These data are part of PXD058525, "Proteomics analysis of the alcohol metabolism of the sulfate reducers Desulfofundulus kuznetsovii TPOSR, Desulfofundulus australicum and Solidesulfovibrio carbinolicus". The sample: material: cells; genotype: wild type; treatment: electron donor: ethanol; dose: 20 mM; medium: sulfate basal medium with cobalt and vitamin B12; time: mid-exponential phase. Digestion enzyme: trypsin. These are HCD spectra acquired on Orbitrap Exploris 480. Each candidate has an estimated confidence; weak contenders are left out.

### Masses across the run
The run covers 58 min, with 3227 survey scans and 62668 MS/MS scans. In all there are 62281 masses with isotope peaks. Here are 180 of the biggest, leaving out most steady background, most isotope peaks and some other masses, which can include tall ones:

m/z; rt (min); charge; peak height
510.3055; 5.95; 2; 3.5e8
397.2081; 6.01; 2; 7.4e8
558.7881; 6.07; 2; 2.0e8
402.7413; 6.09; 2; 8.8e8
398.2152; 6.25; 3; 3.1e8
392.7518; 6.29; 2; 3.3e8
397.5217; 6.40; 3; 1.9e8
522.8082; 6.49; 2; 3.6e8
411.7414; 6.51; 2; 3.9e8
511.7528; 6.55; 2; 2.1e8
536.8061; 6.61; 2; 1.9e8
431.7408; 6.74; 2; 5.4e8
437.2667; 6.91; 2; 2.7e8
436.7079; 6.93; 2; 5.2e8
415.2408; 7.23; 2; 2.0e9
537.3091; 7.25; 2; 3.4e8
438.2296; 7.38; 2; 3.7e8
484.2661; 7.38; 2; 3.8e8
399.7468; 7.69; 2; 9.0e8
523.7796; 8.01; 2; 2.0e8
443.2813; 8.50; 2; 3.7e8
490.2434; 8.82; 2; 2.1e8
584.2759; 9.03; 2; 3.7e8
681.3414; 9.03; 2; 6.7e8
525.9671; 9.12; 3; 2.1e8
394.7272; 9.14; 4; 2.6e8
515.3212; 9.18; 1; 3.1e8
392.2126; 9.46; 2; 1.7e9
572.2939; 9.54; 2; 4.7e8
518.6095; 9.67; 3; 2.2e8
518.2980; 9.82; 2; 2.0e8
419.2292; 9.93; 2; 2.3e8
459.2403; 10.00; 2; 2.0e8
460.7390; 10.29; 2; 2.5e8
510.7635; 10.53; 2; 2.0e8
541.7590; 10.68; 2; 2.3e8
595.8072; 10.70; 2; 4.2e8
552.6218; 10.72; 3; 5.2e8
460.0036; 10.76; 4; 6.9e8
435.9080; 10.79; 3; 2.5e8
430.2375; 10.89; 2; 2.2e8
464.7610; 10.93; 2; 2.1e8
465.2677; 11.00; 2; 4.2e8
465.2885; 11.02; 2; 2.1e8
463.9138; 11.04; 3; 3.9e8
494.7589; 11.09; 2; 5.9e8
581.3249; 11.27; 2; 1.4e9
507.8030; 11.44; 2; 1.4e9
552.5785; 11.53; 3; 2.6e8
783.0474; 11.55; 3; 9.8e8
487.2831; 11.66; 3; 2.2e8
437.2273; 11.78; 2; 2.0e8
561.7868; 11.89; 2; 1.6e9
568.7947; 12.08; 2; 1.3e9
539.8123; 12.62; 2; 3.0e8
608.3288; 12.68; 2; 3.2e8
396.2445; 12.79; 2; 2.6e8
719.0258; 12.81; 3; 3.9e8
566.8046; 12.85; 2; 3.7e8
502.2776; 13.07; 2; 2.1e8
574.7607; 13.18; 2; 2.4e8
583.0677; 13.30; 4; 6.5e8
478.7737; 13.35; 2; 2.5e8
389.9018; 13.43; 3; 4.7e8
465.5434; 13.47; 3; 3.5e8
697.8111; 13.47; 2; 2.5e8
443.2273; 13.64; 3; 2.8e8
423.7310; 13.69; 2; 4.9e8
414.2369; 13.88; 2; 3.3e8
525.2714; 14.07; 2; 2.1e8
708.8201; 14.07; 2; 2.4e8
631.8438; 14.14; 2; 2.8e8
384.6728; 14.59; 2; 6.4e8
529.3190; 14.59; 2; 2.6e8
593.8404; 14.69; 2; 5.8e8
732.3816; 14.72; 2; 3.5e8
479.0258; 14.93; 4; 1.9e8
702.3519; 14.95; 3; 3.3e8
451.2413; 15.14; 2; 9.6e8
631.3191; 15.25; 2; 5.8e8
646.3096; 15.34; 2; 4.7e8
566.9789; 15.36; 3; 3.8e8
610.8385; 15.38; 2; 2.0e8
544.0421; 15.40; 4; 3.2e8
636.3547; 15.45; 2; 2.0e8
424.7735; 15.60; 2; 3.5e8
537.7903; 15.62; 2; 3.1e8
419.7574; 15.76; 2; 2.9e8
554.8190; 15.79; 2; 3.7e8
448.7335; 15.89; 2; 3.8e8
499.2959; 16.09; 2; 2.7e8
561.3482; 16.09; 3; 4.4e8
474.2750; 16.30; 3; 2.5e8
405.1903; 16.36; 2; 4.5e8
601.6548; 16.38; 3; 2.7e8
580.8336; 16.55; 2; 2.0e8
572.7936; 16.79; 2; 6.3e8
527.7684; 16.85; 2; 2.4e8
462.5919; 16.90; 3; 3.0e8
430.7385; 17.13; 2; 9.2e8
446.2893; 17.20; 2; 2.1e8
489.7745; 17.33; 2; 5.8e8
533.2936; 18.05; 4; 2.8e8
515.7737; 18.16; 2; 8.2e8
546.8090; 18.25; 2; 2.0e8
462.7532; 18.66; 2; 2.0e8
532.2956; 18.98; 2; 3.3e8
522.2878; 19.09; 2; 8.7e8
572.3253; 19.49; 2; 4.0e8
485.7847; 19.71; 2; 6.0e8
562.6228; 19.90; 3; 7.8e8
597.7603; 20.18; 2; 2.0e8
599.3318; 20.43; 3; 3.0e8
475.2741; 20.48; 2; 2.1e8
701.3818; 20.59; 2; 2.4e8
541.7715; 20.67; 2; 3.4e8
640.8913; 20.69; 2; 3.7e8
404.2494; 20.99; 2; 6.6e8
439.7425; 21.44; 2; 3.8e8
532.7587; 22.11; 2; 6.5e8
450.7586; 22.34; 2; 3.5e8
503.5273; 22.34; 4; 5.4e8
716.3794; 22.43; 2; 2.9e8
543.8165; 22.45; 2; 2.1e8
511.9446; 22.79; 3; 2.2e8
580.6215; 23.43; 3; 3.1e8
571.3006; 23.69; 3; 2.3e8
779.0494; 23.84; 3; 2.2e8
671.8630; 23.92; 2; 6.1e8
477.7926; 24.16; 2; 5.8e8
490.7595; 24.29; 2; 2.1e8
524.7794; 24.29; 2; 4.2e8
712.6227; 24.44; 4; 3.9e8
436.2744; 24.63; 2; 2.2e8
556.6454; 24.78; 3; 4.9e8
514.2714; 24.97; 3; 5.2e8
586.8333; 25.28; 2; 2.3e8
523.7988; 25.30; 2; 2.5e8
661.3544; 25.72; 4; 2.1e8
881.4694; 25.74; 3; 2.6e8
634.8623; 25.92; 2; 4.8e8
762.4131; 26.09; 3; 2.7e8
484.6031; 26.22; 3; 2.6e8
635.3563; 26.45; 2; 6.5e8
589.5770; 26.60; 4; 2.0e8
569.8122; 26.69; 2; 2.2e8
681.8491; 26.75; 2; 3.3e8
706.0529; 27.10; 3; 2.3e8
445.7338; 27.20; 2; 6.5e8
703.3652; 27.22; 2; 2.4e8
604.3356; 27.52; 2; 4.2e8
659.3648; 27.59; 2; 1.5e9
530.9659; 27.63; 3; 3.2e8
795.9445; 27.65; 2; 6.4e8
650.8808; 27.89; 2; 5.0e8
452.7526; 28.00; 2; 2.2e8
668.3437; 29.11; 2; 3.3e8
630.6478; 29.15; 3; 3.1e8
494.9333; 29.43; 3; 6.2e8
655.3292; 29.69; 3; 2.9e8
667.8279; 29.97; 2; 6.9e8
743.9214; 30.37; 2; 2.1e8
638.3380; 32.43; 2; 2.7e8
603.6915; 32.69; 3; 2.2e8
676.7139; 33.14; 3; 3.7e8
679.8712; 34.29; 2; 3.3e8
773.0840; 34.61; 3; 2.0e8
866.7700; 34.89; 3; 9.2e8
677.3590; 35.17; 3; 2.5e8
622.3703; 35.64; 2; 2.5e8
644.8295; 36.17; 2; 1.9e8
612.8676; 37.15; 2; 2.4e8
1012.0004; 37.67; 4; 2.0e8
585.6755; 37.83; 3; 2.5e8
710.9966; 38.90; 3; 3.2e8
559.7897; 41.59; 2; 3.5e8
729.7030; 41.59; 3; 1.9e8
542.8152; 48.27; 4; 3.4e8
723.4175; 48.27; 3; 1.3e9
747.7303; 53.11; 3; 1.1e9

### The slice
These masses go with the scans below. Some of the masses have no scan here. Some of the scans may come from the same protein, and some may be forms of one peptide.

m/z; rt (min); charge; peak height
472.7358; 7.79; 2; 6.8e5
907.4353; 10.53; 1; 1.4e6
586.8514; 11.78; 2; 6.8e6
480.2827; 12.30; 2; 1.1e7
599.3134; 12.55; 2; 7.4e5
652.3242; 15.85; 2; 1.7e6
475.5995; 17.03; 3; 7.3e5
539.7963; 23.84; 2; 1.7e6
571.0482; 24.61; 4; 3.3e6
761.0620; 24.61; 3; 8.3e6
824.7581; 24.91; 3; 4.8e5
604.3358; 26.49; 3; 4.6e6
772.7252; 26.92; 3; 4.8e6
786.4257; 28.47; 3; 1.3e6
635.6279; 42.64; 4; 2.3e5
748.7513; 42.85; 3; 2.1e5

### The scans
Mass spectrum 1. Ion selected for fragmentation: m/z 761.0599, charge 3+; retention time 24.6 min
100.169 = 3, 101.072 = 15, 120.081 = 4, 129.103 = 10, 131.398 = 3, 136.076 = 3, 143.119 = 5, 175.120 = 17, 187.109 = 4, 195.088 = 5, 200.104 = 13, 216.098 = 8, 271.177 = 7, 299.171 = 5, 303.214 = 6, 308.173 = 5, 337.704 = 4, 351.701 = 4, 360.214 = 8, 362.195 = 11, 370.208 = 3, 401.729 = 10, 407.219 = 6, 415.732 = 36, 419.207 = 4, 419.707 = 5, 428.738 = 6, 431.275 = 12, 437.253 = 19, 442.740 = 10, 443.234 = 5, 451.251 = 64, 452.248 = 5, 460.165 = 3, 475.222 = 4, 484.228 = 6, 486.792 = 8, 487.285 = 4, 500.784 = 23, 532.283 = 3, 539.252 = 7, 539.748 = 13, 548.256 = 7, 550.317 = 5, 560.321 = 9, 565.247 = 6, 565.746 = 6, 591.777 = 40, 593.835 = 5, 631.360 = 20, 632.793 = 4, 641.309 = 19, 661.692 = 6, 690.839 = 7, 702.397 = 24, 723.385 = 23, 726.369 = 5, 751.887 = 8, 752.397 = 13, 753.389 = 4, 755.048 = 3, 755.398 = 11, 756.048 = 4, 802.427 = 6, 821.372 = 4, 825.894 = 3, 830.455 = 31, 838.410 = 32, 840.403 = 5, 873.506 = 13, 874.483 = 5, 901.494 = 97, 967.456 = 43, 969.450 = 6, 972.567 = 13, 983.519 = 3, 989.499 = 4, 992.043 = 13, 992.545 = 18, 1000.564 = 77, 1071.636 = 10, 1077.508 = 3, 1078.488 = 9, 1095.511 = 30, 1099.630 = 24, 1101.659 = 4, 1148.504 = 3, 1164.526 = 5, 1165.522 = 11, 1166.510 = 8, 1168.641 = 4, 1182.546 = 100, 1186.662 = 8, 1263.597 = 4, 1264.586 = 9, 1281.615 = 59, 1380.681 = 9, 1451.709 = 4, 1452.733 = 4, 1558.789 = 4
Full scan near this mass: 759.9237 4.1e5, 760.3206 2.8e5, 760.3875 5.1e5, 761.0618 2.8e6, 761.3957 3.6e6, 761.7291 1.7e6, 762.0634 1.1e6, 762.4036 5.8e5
Assigned peaks: Q immonium (101.072) | F immonium (120.081) | Y immonium (136.076) | y1 (175.120) | int(VS) (187.109) | int(AQ) (200.104) | int(SQ) (216.098) | int(VAQ) (299.171) | y2 (303.214) | b6++ (351.701) | y5++ (362.195) | int(VAQA) (370.208) | b7-NH3++ (407.219) | b7++ (415.732) | b3 (419.207) | y6++ (419.707) | y3 (431.275) | b8-NH3++ (442.740) | b8++ (451.251) | y7-H2O++ (475.222) | y7++ (484.228) | b9++ (500.784) | b4 (532.283) | y8-H2O++ (539.252) | y8-NH3++ (539.748) | y8++ (548.256) | b10++ (550.317) | y4 (560.321) | y9++ (591.777) | b11++ (593.835) | b5 (631.360) | y10-NH3++ (632.793) | y10++ (641.309) | y11++ (690.839) | b6 (702.397) | y5 (723.385) | y12++ (726.369) | p-H2O+++ (755.048) | y6-NH3 (821.372) | b7 (830.455) | y6 (838.410) | b8 (901.494) | y7 (967.456) | a9 (972.567) | y17++ (989.499) | b9 (1000.564) | a10 (1071.636) | y8-H2O (1077.508) | y8-NH3 (1078.488) | y8 (1095.511) | b10 (1099.630) | y9-H2O (1164.526) | y9-NH3 (1165.522) | b11-H2O (1168.641) | y9 (1182.546) | b11 (1186.662) | y10-H2O (1263.597) | y10-NH3 (1264.586) | y10 (1281.615) | y11 (1380.681) | y12 (1451.709) | b14 (1558.789)
Best candidate: FRDLVAQAVVSQEDYEQKR
Conf.: 99%

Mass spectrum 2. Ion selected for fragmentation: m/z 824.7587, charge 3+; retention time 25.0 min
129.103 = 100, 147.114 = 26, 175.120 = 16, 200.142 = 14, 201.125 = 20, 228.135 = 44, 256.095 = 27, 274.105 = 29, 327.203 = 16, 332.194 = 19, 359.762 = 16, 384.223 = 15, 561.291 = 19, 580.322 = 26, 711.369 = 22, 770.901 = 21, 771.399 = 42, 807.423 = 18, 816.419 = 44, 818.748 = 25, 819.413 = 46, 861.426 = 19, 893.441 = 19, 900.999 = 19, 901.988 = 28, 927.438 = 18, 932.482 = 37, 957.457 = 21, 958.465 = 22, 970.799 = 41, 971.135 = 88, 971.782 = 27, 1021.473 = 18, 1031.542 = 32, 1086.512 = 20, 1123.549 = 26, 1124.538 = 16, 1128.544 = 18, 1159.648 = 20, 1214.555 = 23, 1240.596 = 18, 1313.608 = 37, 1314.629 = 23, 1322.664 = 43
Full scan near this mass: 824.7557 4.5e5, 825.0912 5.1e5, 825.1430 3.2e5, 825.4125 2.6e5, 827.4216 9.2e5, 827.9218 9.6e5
Assigned peaks: y1-H2O (129.103) | y1 (147.114) | y2-H2O (200.142) | y2-NH3 (201.125) | y3 (332.194) | int(VVNA) (384.223) | y11++ (580.322) | b13++ (770.901) | b6 (771.399) | y15-NH3++ (807.423) | p-H2O+++ (818.748) | b14-H2O++ (819.413) | y9 (932.482) | b8 (957.457) | b8 13C (958.465) | y10 (1031.542) | b9 (1086.512) | y11 (1159.648) | b10 (1214.555) | b11 (1313.608)
Best candidate: RTAWQQADEQVKVDEASVVNAK
Conf.: 90%

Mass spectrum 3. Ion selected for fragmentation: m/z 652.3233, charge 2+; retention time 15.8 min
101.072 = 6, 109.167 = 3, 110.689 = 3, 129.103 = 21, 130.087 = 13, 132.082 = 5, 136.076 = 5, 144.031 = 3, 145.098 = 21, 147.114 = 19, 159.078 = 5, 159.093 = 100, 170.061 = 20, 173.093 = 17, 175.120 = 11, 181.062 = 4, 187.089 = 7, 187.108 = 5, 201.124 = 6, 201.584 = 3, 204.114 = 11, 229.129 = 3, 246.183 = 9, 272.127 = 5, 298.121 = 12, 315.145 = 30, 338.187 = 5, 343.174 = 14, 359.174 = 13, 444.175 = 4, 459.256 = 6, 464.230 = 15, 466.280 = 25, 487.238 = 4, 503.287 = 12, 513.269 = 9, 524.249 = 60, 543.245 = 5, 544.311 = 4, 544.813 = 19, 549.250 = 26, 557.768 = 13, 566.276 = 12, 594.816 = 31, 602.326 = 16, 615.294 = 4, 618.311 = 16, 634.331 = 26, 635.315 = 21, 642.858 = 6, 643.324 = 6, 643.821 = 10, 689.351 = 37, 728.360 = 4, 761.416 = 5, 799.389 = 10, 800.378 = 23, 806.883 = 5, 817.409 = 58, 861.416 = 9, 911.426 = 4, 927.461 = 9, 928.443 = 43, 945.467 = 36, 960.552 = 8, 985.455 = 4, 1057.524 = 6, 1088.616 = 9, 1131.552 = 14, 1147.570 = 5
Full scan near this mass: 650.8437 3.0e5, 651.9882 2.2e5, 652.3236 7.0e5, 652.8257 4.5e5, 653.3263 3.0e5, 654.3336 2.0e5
Assigned peaks: Q immonium (101.072) | y1-H2O (129.103) | y1-NH3 (130.087) | a2 (145.098) | y1 (147.114) | W immonium (159.093) | b2 (173.093) | y2 (246.183) | int(WQ) (315.145) | b3 (359.174) | int(QADE) (444.175) | y8-H2O++ (464.230) | b4 (487.238) | y4 (503.287) | y9-NH3++ (557.768) | y9++ (566.276) | b5 (615.294) | y5 (618.311) | y6 (689.351) | y7-NH3 (800.378) | y7 (817.409) | y8-H2O (927.461) | y8-NH3 (928.443) | y8 (945.467) | y9 (1131.552)
Best candidate: TAWQQADEQVK
Conf.: 99%

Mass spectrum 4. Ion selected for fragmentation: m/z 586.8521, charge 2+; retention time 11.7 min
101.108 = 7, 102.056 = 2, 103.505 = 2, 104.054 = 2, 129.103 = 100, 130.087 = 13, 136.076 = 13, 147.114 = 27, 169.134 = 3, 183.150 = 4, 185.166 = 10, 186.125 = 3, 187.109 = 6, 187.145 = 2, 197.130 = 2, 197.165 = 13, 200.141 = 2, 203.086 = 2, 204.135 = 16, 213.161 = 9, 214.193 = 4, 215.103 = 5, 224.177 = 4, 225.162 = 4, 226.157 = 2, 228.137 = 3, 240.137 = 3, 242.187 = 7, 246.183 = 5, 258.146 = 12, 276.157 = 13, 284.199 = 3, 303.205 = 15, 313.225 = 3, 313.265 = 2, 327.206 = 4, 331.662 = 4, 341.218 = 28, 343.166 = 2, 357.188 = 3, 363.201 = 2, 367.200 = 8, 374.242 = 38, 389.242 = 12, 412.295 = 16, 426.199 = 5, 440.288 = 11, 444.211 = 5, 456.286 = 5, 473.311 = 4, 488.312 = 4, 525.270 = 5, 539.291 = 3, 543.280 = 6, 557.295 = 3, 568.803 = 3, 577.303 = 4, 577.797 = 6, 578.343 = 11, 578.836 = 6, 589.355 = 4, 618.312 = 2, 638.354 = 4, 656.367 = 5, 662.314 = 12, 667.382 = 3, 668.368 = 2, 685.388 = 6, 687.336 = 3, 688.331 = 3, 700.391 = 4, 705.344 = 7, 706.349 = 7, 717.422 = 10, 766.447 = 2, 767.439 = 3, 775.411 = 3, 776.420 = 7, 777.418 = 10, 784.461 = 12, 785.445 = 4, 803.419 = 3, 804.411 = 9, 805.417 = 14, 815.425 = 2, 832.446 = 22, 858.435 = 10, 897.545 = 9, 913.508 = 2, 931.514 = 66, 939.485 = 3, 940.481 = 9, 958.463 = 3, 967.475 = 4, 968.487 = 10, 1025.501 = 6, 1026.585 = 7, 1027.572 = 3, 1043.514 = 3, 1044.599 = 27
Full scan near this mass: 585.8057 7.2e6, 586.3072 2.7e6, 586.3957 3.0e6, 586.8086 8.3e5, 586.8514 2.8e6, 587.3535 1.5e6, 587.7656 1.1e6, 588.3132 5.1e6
Assigned peaks: a1 (101.108) | E immonium (102.056) | y1-H2O (129.103) | y1-NH3 (130.087) | y1 (147.114) | a2 (214.193) | b2-H2O (224.177) | b2-NH3 (225.162) | b2 (242.187) | y2-H2O (258.146) | y2 (276.157) | a3 (313.265) | int(VDQ) (343.166) | y3 (389.242) | int(VDQT) (444.211) | b4 (456.286) | y4 (488.312) | p-NH3++ (578.343) | y5 (589.355) | b6-H2O (667.382) | b6-NH3 (668.368) | b6 (685.388) | y6-NH3 (700.391) | y6 (717.422) | b7-H2O (766.447) | b7-NH3 (767.439) | b7 (784.461) | y7-NH3 (815.425) | y7 (832.446) | b8 (897.545) | y8-H2O (913.508) | y8 (931.514) | b9 (1026.585) | y9-NH3 (1027.572) | y9 (1044.599)
Best candidate: KIVDQTVIEK
Conf.: 99%

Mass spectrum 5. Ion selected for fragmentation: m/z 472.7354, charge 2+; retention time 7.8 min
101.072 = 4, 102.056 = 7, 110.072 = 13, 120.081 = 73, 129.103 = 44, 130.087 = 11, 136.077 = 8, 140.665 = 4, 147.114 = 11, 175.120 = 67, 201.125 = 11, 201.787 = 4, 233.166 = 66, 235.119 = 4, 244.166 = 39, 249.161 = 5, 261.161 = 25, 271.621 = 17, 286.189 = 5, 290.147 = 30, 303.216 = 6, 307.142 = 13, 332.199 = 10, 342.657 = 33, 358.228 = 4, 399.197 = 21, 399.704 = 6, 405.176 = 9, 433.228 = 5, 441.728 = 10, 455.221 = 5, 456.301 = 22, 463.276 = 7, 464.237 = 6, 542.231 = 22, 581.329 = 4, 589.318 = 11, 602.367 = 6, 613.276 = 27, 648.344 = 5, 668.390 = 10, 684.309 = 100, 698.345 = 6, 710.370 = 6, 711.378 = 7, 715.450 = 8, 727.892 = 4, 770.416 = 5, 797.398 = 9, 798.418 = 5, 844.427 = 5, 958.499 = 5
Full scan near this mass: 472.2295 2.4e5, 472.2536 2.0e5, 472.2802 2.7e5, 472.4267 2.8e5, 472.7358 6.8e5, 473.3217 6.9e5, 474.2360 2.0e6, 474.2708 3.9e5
Assigned peaks: H immonium (110.072) | F immonium (120.081) | y1 (175.120) | a2 (233.166) | b2 (261.161) | y4++ (271.621) | y2 (290.147) | y5++ (307.142) | b3 (332.199) | y6++ (342.657) | y7++ (399.197) | y3 (405.176) | y4 (542.231) | y5 (613.276) | y6 (684.309) | y7 (797.398)
Best candidate: FLAAHDDR
Conf.: 99%

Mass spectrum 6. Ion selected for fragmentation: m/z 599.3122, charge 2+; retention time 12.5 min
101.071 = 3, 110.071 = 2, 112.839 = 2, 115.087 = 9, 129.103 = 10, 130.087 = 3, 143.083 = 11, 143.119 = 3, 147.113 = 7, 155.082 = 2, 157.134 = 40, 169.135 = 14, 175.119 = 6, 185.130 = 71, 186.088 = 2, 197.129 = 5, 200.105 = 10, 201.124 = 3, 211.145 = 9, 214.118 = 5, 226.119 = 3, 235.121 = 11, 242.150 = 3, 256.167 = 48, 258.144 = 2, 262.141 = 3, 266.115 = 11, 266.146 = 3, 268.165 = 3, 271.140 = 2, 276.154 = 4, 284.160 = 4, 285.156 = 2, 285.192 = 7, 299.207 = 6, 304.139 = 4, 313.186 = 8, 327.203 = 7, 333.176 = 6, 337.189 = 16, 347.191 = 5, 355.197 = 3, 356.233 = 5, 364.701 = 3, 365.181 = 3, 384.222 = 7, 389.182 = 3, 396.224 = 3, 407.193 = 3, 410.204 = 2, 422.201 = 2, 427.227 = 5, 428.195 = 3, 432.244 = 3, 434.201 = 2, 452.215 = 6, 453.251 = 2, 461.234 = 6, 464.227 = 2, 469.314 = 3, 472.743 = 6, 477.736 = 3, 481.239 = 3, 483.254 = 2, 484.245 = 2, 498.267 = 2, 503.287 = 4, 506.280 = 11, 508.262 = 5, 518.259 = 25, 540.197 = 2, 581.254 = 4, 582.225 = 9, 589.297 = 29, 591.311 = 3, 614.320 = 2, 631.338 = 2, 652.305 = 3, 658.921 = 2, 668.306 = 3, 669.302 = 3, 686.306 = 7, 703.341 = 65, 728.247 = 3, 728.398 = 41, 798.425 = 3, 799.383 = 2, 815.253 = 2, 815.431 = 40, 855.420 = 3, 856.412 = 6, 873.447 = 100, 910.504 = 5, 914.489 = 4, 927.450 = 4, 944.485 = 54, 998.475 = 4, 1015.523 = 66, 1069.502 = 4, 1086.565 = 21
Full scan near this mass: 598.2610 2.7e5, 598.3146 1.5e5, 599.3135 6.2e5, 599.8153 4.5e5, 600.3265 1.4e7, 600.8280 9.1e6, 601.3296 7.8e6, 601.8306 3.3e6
Assigned peaks: Q immonium (101.071) | y1-H2O (129.103) | y1-NH3 (130.087) | y1 (147.113) | y2 (262.141) | b3-H2O (266.115) | y3 (333.176) | y7++ (364.701) | b4-H2O (365.181) | y4 (432.244) | b5-H2O (452.215) | y5 (503.287) | y10++ (506.280) | y6-NH3 (614.320) | y6 (631.338) | y7 (728.398) | y8 (815.431) | y9 (914.489)
Best candidate: EGPVSPQAVADK
Conf.: 90%

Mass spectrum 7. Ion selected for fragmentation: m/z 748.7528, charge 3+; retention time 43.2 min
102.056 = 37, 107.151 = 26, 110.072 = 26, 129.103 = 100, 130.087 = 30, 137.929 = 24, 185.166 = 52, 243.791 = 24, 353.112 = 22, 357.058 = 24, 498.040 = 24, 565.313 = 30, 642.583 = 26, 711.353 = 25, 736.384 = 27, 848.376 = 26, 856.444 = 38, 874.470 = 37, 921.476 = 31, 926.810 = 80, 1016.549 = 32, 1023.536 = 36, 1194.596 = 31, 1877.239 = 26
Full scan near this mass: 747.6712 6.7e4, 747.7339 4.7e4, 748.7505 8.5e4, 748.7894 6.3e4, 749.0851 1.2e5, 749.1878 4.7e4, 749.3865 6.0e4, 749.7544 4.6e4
Assigned peaks: no ion series assigned
Best candidate: unassigned

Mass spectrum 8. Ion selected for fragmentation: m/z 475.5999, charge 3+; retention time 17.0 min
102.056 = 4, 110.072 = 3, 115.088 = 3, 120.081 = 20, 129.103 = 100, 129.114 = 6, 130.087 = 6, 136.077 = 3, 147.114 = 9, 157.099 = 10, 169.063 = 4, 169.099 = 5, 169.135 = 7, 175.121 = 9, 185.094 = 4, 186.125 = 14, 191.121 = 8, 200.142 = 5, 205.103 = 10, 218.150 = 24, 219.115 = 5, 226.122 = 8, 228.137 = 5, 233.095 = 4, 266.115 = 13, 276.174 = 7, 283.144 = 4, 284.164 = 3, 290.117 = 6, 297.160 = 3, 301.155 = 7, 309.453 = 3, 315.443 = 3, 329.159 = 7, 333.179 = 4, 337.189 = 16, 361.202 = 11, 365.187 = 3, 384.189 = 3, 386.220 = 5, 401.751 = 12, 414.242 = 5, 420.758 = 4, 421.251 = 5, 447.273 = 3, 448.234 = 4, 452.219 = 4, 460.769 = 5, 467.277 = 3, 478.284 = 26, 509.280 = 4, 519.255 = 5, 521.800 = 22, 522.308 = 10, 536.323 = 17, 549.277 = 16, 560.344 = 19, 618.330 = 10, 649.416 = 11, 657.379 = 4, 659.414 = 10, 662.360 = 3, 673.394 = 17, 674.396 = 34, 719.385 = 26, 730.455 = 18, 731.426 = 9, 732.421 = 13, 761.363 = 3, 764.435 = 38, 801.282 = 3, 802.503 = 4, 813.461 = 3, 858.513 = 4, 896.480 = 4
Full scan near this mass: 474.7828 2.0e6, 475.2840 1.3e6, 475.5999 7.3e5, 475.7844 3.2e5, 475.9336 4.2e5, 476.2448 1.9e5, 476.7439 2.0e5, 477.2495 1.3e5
Against scan 6, this peptide measures about 227.17 Da heavier. Shared peaks include that scan's y1. Shifted by that mass, divided by the ion's charge: that scan's y3 to 560.344 (y5 here), y4 to 659.414 (y6 here), y5 to 730.455 (y7 here), y6 to 858.513 (y8 here), y7++ to 478.284 (y9++ here).
Assigned peaks: a1 (102.056) | y1-H2O (129.103) | y1-NH3 (130.087) | y1 (147.114) | b2-H2O (169.063) | b3-H2O (266.115) | int(PVS) (284.164) | int(PQA) (297.160) | b4-H2O (365.187) | int(SPQA) (384.189) | y8-H2O++ (420.758) | y8-NH3++ (421.251) | b5-H2O (452.219) | y9++ (478.284) | int(PVSPQ) (509.280) | y10++ (521.800) | b6-H2O (549.277) | y5 (560.344) | y6 (659.414) | y7 (730.455) | y8 (858.513)
Best candidate: EGPVSPQAVADKVK
Conf.: 99%
Looks chimeric with: GKDITFLR, charge 2, m/z 475.28; its peaks: y1 (175.121) | b2 (186.125) | b3 (301.155) | y4 (536.323) | b6 (662.360) | y6 (764.435)

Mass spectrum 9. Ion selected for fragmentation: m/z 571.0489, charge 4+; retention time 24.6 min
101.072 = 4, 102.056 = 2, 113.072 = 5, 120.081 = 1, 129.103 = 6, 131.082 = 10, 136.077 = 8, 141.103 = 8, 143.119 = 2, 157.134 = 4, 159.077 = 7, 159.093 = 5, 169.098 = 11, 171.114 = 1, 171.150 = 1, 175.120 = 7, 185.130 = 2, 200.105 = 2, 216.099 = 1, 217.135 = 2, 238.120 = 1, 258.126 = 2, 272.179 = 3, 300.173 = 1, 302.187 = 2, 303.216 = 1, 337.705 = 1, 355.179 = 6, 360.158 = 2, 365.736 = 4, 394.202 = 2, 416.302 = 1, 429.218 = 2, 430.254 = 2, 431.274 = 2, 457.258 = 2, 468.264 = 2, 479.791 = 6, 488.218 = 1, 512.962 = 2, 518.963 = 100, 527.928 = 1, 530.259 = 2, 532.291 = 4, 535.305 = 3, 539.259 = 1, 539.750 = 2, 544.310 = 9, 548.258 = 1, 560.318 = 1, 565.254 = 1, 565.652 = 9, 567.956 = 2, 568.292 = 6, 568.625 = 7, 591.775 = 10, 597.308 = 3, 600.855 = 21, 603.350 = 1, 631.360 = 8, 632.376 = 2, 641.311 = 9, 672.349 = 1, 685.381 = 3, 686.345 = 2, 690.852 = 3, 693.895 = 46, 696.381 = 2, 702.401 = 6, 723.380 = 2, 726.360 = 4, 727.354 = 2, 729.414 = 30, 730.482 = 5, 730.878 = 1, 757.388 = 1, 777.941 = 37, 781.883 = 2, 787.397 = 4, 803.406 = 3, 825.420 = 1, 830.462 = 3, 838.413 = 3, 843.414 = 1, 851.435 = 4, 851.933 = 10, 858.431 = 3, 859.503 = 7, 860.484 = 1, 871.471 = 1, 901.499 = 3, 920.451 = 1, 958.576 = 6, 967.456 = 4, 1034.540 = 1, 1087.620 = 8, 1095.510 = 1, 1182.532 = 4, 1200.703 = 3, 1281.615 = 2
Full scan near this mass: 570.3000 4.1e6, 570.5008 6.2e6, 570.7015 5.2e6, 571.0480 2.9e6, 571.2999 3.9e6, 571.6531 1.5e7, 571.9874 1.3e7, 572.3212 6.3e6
The same neutral mass as scan 1, in a different charge state and at about the same time. The peaks in common include that scan's y8, y8++, y9, y9++, y10, y10++, y11++ and y12++.
Assigned peaks: Q immonium (101.072) | E immonium (102.056) | F immonium (120.081) | Y immonium (136.077) | y1 (175.120) | y2 (303.216) | y3 (431.274) | b4 (532.291) | y8-H2O++ (539.259) | y8-NH3++ (539.750) | y8++ (548.258) | y4 (560.318) | y9++ (591.775) | b5 (631.360) | y10++ (641.311) | b6-NH3 (685.381) | y11++ (690.852) | b6 (702.401) | y5 (723.380) | y12++ (726.360) | y13-NH3++ (781.883) | b7 (830.462) | y6 (838.413) | b8 (901.499) | y7 (967.456) | y8 (1095.510) | y9 (1182.532) | y10 (1281.615)
Best candidate: FRDLVAQAVVSQEDYEQKR
Conf.: 99%

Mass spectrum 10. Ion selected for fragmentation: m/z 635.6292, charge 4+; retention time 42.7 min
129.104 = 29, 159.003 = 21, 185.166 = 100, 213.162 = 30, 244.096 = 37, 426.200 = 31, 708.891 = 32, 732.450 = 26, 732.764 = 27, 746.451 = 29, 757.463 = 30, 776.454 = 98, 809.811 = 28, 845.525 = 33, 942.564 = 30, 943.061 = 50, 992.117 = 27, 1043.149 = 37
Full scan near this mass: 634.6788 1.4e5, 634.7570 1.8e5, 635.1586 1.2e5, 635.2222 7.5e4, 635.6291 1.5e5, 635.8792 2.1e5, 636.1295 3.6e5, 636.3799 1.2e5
Assigned peaks: y1-H2O (129.104) | a2 (185.166) | b2 (213.162) | int(DQ) (244.096) | y7 (746.451) | y15++ (757.463) | y22+++ (776.454) | y8 (845.525) | y18++ (942.564) | y18++ 13C (943.061) | y19++ (992.117)
Best candidate: IVDQTVIEKGLAIGEKVITSGQIK
Conf.: 60%

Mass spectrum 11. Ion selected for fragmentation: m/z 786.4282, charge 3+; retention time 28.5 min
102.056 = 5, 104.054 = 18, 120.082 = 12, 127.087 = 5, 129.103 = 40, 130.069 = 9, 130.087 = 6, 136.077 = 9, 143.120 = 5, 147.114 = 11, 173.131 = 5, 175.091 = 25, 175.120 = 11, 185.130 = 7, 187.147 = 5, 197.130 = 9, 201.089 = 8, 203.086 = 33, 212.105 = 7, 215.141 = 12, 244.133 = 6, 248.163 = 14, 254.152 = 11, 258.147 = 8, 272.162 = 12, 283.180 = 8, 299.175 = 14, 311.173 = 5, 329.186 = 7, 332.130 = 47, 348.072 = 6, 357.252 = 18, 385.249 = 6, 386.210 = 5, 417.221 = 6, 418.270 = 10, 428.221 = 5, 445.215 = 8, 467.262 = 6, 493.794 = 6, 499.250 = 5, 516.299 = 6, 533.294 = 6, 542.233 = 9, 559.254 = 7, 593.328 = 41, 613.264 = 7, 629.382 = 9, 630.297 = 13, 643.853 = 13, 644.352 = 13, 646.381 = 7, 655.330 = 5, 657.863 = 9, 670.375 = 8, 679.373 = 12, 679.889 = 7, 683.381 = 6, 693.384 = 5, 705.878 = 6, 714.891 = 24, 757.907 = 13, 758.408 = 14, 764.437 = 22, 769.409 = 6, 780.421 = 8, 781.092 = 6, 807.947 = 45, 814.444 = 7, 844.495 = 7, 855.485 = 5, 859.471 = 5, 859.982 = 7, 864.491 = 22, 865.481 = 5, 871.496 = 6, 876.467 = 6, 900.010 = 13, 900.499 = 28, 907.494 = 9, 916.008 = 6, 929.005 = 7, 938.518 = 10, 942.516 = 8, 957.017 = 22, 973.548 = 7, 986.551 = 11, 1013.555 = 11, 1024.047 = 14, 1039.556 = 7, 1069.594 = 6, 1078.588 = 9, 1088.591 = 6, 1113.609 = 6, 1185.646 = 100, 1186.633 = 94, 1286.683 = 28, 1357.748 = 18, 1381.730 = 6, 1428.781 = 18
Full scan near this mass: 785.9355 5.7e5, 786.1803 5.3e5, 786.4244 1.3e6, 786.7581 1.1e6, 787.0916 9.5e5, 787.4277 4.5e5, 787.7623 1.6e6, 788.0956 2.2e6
Assigned peaks: E immonium (102.056) | M immonium (104.054) | y1-H2O (129.103) | y1-NH3 (130.087) | y1 (147.114) | a2 (175.091) | int(AL) (185.130) | int(AE) (201.089) | b2 (203.086) | int(AAT) (244.133) | y2 (248.163) | int(ALS-H2O) (254.152) | y5-H2O++ (258.147) | int(ALS) (272.162) | int(LNA) (299.175) | int(SVAA) (329.186) | b3 (332.130) | a4 (417.221) | y4 (418.270) | b4 (445.215) | y5 (533.294) | b5-NH3 (542.233) | b5 (559.254) | y11++ (593.328) | b6-NH3 (613.264) | b6 (630.297) | y12++ (643.853) | y12++ 13C (644.352) | y6 (646.381) | y13-H2O++ (670.375) | y13++ (679.373) | y14-H2O++ (705.878) | y14++ (714.891) | y15++ (764.437) | p-H2O+++ (780.421) | y16++ (807.947) | y17-H2O++ (855.485) | y17++ (864.491) | y18++ (900.010) | y19++ (957.017) | y20++ (1013.555) | y21-NH3++ (1069.594) | y10 (1088.591) | y22++ (1113.609) | y11 (1185.646) | y12 (1286.683) | y13 (1357.748) | y14 (1428.781)
Best candidate: MAELNALSVAATPDQAKIDAVTK
Conf.: 90%

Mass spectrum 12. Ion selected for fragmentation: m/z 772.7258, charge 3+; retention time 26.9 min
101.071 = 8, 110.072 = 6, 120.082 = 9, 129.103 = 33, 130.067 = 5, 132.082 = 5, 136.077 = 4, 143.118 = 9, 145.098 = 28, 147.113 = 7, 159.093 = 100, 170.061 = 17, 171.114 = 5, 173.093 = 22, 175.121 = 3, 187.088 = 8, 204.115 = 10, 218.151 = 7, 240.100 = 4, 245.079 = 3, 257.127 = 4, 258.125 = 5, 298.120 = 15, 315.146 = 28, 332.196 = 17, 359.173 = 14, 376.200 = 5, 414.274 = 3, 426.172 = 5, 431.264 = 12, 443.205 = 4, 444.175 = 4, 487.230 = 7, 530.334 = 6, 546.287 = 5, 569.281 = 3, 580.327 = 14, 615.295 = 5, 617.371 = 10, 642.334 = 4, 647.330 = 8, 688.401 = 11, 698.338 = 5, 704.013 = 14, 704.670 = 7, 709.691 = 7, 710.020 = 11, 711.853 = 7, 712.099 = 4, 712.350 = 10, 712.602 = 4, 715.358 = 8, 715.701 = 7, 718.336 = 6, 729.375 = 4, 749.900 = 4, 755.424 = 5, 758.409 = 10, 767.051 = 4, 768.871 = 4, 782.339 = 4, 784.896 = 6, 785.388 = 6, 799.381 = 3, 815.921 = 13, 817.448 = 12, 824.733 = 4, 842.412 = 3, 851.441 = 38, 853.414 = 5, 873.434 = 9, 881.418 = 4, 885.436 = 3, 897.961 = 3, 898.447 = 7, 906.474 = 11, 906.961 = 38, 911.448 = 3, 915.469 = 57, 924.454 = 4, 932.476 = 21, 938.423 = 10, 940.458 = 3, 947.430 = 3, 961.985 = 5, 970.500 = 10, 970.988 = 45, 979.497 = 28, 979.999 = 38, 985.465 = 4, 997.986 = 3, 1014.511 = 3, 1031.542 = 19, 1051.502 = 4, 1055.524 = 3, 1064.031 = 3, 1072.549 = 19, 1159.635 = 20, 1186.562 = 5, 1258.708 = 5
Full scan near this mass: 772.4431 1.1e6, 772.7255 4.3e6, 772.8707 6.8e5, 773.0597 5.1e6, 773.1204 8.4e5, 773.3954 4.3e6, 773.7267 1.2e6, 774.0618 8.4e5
Against scan 2, this peptide measures about 156.10 Da lighter. The peaks in common include scan 2's y1, y3, y9, y10, y11 and y11++. Moved by the same mass: scan 2's b6 to 615.295 (b5 here).
Assigned peaks: Q immonium (101.071) | y1-H2O (129.103) | a2 (145.098) | y1 (147.113) | W immonium (159.093) | b2 (173.093) | y2 (218.151) | int(DE) (245.079) | int(QQ) (257.127) | int(AW) (258.125) | int(WQ) (315.146) | y3 (332.196) | b3 (359.173) | y4 (431.264) | int(WQQ) (443.205) | int(QADE) (444.175) | b4 (487.230) | y5 (530.334) | y11++ (580.327) | b5 (615.295) | y6 (617.371) | y7 (688.401) | y14-NH3++ (749.900) | y14++ (758.409) | p-NH3+++ (767.051) | y15++ (815.921) | y8 (817.448) | y16++ (851.441) | y17-H2O++ (906.474) | y17-NH3++ (906.961) | y17++ (915.469) | y9 (932.476) | y18-H2O++ (970.500) | y18-NH3++ (970.988) | y18++ (979.497) | y18++ 13C (979.999) | y10-NH3 (1014.511) | y10 (1031.542) | y19-NH3++ (1064.031) | y19++ (1072.549) | y11 (1159.635) | y12 (1258.708)
Best candidate: TAWQQADEQVKVDEASVVNAK
Conf.: 99%

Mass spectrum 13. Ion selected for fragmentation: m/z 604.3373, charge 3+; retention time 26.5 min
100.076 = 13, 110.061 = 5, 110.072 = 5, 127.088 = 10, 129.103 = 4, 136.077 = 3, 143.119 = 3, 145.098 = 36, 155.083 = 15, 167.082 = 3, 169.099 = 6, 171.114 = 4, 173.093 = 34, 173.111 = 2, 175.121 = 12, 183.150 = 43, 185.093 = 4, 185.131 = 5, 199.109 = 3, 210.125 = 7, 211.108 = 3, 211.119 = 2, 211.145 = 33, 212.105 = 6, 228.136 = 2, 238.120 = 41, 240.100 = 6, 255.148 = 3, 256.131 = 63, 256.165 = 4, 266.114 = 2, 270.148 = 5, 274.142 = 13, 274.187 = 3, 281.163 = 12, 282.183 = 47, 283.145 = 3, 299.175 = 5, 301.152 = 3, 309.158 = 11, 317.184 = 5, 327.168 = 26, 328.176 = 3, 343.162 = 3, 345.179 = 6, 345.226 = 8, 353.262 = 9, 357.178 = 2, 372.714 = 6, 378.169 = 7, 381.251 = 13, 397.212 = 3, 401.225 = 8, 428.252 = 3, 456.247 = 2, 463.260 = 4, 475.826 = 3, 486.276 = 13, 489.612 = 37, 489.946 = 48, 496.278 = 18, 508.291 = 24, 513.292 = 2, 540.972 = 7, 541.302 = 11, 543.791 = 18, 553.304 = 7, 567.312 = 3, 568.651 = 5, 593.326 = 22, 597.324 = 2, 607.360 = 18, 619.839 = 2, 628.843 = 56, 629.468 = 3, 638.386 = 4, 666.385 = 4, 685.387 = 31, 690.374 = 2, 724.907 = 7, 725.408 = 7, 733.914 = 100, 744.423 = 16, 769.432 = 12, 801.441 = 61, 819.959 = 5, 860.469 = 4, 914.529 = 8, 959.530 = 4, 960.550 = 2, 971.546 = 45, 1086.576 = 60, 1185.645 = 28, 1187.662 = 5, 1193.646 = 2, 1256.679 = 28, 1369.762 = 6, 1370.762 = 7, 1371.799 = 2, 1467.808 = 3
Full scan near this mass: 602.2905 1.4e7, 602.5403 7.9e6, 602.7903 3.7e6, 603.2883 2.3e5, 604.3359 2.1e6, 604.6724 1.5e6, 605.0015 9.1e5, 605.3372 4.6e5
Assigned peaks: H immonium (110.072) | Y immonium (136.077) | int(AV-CO) (143.119) | a2 (145.098) | b2-H2O (155.083) | int(AP) (169.099) | int(AV) (171.114) | b2 (173.093) | y1 (175.121) | int(PL-CO) (183.150) | int(LA) (185.131) | int(PL) (211.145) | int(GIG) (228.136) | b3-H2O (256.131) | int(TAP) (270.148) | b3 (274.142) | y2 (274.187) | int(APL) (282.183) | a4 (317.184) | b4-H2O (327.168) | int(AVDG) (343.162) | b4 (345.179) | y3 (345.226) | y6++ (372.714) | int(PLAV) (381.251) | y7++ (401.225) | y9++ (486.276) | int(PLAVD) (496.278) | y4 (508.291) | y15+++ (513.292) | y10++ (543.791) | int(PLAVDG) (553.304) | y11++ (593.326) | y5 (607.360) | y12-H2O++ (619.839) | y12++ (628.843) | y13++ (685.387) | y14-H2O++ (724.907) | y14-NH3++ (725.408) | y14++ (733.914) | y6 (744.423) | y15++ (769.432) | y7 (801.441) | y16++ (819.959) | y8 (914.529) | y9 (971.546) | y10 (1086.576) | y11 (1185.645) | y12 (1256.679) | y13 (1369.762) | y13 13C (1370.762)
Best candidate: ATTAPLAVDGIGHVYAVR
Conf.: 99%

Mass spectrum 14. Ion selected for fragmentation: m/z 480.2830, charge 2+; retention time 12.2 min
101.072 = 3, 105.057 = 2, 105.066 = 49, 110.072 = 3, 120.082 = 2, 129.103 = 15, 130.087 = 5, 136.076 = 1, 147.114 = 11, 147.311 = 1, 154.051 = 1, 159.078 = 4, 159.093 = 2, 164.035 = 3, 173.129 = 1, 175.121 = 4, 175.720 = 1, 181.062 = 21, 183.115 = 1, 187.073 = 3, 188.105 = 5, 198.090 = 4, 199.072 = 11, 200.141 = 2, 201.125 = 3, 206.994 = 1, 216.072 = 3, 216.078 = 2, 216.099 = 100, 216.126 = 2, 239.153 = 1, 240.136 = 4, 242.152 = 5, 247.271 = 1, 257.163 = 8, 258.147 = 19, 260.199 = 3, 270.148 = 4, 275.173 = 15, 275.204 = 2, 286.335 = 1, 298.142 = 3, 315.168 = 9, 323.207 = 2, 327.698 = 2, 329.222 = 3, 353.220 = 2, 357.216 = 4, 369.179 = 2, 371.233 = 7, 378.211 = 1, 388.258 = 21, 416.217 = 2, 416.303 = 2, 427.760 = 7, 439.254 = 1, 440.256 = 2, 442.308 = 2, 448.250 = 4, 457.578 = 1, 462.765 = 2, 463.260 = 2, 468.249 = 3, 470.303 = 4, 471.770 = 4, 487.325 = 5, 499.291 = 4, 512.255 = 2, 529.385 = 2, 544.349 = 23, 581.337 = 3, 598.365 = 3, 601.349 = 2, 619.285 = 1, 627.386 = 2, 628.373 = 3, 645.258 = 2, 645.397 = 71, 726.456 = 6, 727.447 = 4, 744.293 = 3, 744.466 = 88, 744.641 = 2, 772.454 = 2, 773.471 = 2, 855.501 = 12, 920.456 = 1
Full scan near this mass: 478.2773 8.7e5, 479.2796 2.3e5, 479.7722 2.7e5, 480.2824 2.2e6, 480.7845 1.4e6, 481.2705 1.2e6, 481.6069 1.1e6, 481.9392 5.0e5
Assigned peaks: Q immonium (101.072) | y1-H2O (129.103) | y1-NH3 (130.087) | y1 (147.114) | int(TG) (159.078) | int(VT-CO) (173.129) | int(VT-H2O) (183.115) | a2 (188.105) | b2-H2O (198.090) | b2-NH3 (199.072) | int(VT) (201.125) | b2 (216.099) | int(LQ) (242.152) | y2-H2O (257.163) | y2-NH3 (258.147) | y2 (275.173) | b3-NH3 (298.142) | b3 (315.168) | int(VTGV) (357.216) | y3-NH3 (371.233) | y3 (388.258) | b4 (416.217) | y8-H2O++ (427.760) | y4-NH3 (470.303) | p-NH3++ (471.770) | y4 (487.325) | y5 (544.349) | y6-H2O (627.386) | y6-NH3 (628.373) | y6 (645.397) | y7-H2O (726.456) | y7 (744.466) | y8-NH3 (855.501)
Best candidate: SQVTGVLQK
Conf.: 99%

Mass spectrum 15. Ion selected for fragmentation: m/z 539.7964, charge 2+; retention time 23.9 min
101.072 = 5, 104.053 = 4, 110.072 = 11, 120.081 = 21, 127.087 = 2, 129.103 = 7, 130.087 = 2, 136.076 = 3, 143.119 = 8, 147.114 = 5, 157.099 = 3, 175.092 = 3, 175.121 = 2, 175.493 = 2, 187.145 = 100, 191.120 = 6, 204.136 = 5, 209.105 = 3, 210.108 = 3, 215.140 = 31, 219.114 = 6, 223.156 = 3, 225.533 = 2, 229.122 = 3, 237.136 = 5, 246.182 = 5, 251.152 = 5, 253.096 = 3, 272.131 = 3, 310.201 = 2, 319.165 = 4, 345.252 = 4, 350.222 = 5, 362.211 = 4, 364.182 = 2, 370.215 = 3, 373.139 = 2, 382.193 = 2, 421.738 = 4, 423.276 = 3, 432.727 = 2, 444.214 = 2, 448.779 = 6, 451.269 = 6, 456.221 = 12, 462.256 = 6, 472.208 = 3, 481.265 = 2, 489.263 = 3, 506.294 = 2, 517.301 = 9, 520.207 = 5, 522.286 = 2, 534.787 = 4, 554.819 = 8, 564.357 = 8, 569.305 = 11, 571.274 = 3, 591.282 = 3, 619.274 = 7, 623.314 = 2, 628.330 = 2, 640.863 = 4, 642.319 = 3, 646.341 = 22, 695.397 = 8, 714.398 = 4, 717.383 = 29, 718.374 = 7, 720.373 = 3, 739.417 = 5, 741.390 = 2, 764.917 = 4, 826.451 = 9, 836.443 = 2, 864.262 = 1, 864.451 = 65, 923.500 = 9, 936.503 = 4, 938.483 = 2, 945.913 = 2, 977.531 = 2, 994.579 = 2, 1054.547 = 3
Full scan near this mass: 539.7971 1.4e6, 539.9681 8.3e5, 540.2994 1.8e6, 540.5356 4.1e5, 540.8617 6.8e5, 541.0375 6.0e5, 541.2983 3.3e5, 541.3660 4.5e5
Assigned peaks: F immonium (120.081) | y1-H2O (129.103) | y1-NH3 (130.087) | y1 (147.114) | a2 (187.145) | int(FA-CO) (191.120) | b2 (215.140) | int(FA) (219.114) | y2 (246.182) | y3 (345.252) | b3 (362.211) | int(AEGD) (373.139) | y8++ (432.727) | y9++ (489.263) | y5 (517.301) | y6-H2O (628.330) | y6 (646.341) | y7 (717.383) | y8 (864.451) | y9 (977.531)
Best candidate: TLFAEGDVVK
Conf.: 99%
Looks chimeric with: TIVHLMPSGILHDGK, charge 3, m/z 539.97; its peaks: y2 (204.136) | y3 (319.165) | b4 (451.269) | y4 (456.221) | b5 (564.357) | y5 (569.305) | b6 (695.397) | y7 (739.417) | y8 (826.451) | y9 (923.500) | b9 (936.503) | y10 (1054.547)

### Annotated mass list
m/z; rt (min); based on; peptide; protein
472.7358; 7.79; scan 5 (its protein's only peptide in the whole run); FLAAHDDR; Uncharacterized protein (A0A4P6HL92) (rests on one peptide)
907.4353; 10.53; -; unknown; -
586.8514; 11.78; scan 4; KIVDQTVIEK; Efflux RND transporter periplasmic adaptor subunit (A0A4P6I2K8)
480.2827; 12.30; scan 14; SQVTGVLQK; Efflux RND transporter periplasmic adaptor subunit (A0A4P6I2K8)
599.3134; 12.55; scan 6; EGPVSPQAVADK; Efflux RND transporter periplasmic adaptor subunit (A0A4P6I2K8)
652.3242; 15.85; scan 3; TAWQQADEQVK; Efflux RND transporter periplasmic adaptor subunit (A0A4P6I2K8)
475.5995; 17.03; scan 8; EGPVSPQAVADKVK; Efflux RND transporter periplasmic adaptor subunit (A0A4P6I2K8)
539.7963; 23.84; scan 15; TLFAEGDVVK; Efflux RND transporter periplasmic adaptor subunit (A0A4P6I2K8)
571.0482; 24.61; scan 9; FRDLVAQAVVSQEDYEQKR; Efflux RND transporter periplasmic adaptor subunit (A0A4P6I2K8)
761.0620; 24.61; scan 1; FRDLVAQAVVSQEDYEQKR; Efflux RND transporter periplasmic adaptor subunit (A0A4P6I2K8)
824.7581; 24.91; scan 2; RTAWQQADEQVKVDEASVVNAK; Efflux RND transporter periplasmic adaptor subunit (A0A4P6I2K8)
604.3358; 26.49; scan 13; ATTAPLAVDGIGHVYAVR; Efflux RND transporter periplasmic adaptor subunit (A0A4P6I2K8)
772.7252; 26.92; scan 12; TAWQQADEQVKVDEASVVNAK; Efflux RND transporter periplasmic adaptor subunit (A0A4P6I2K8)
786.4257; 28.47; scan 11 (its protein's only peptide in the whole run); MAELNALSVAATPDQAKIDAVTK; Zinc resistance protein (A0A4P6HPR8) (rests on one peptide)
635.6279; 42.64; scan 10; IVDQTVIEKGLAIGEKVITSGQIK (uncertain); Efflux RND transporter periplasmic adaptor subunit (A0A4P6I2K8), if the peptide is right
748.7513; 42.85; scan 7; unknown; -

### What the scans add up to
- Scans 1, 2, 3, 4, 6, 8, 9, 12, 13, 14 and 15: 10 peptides of Efflux RND transporter periplasmic adaptor subunit (C3Y92_12865, A0A4P6I2K8, Solidesulfovibrio carbinolicus). These scans cover residues 53-70, 76-94, 135-174, 339-348 and 380-393 of its 402 residues. Scan 10 may belong here too.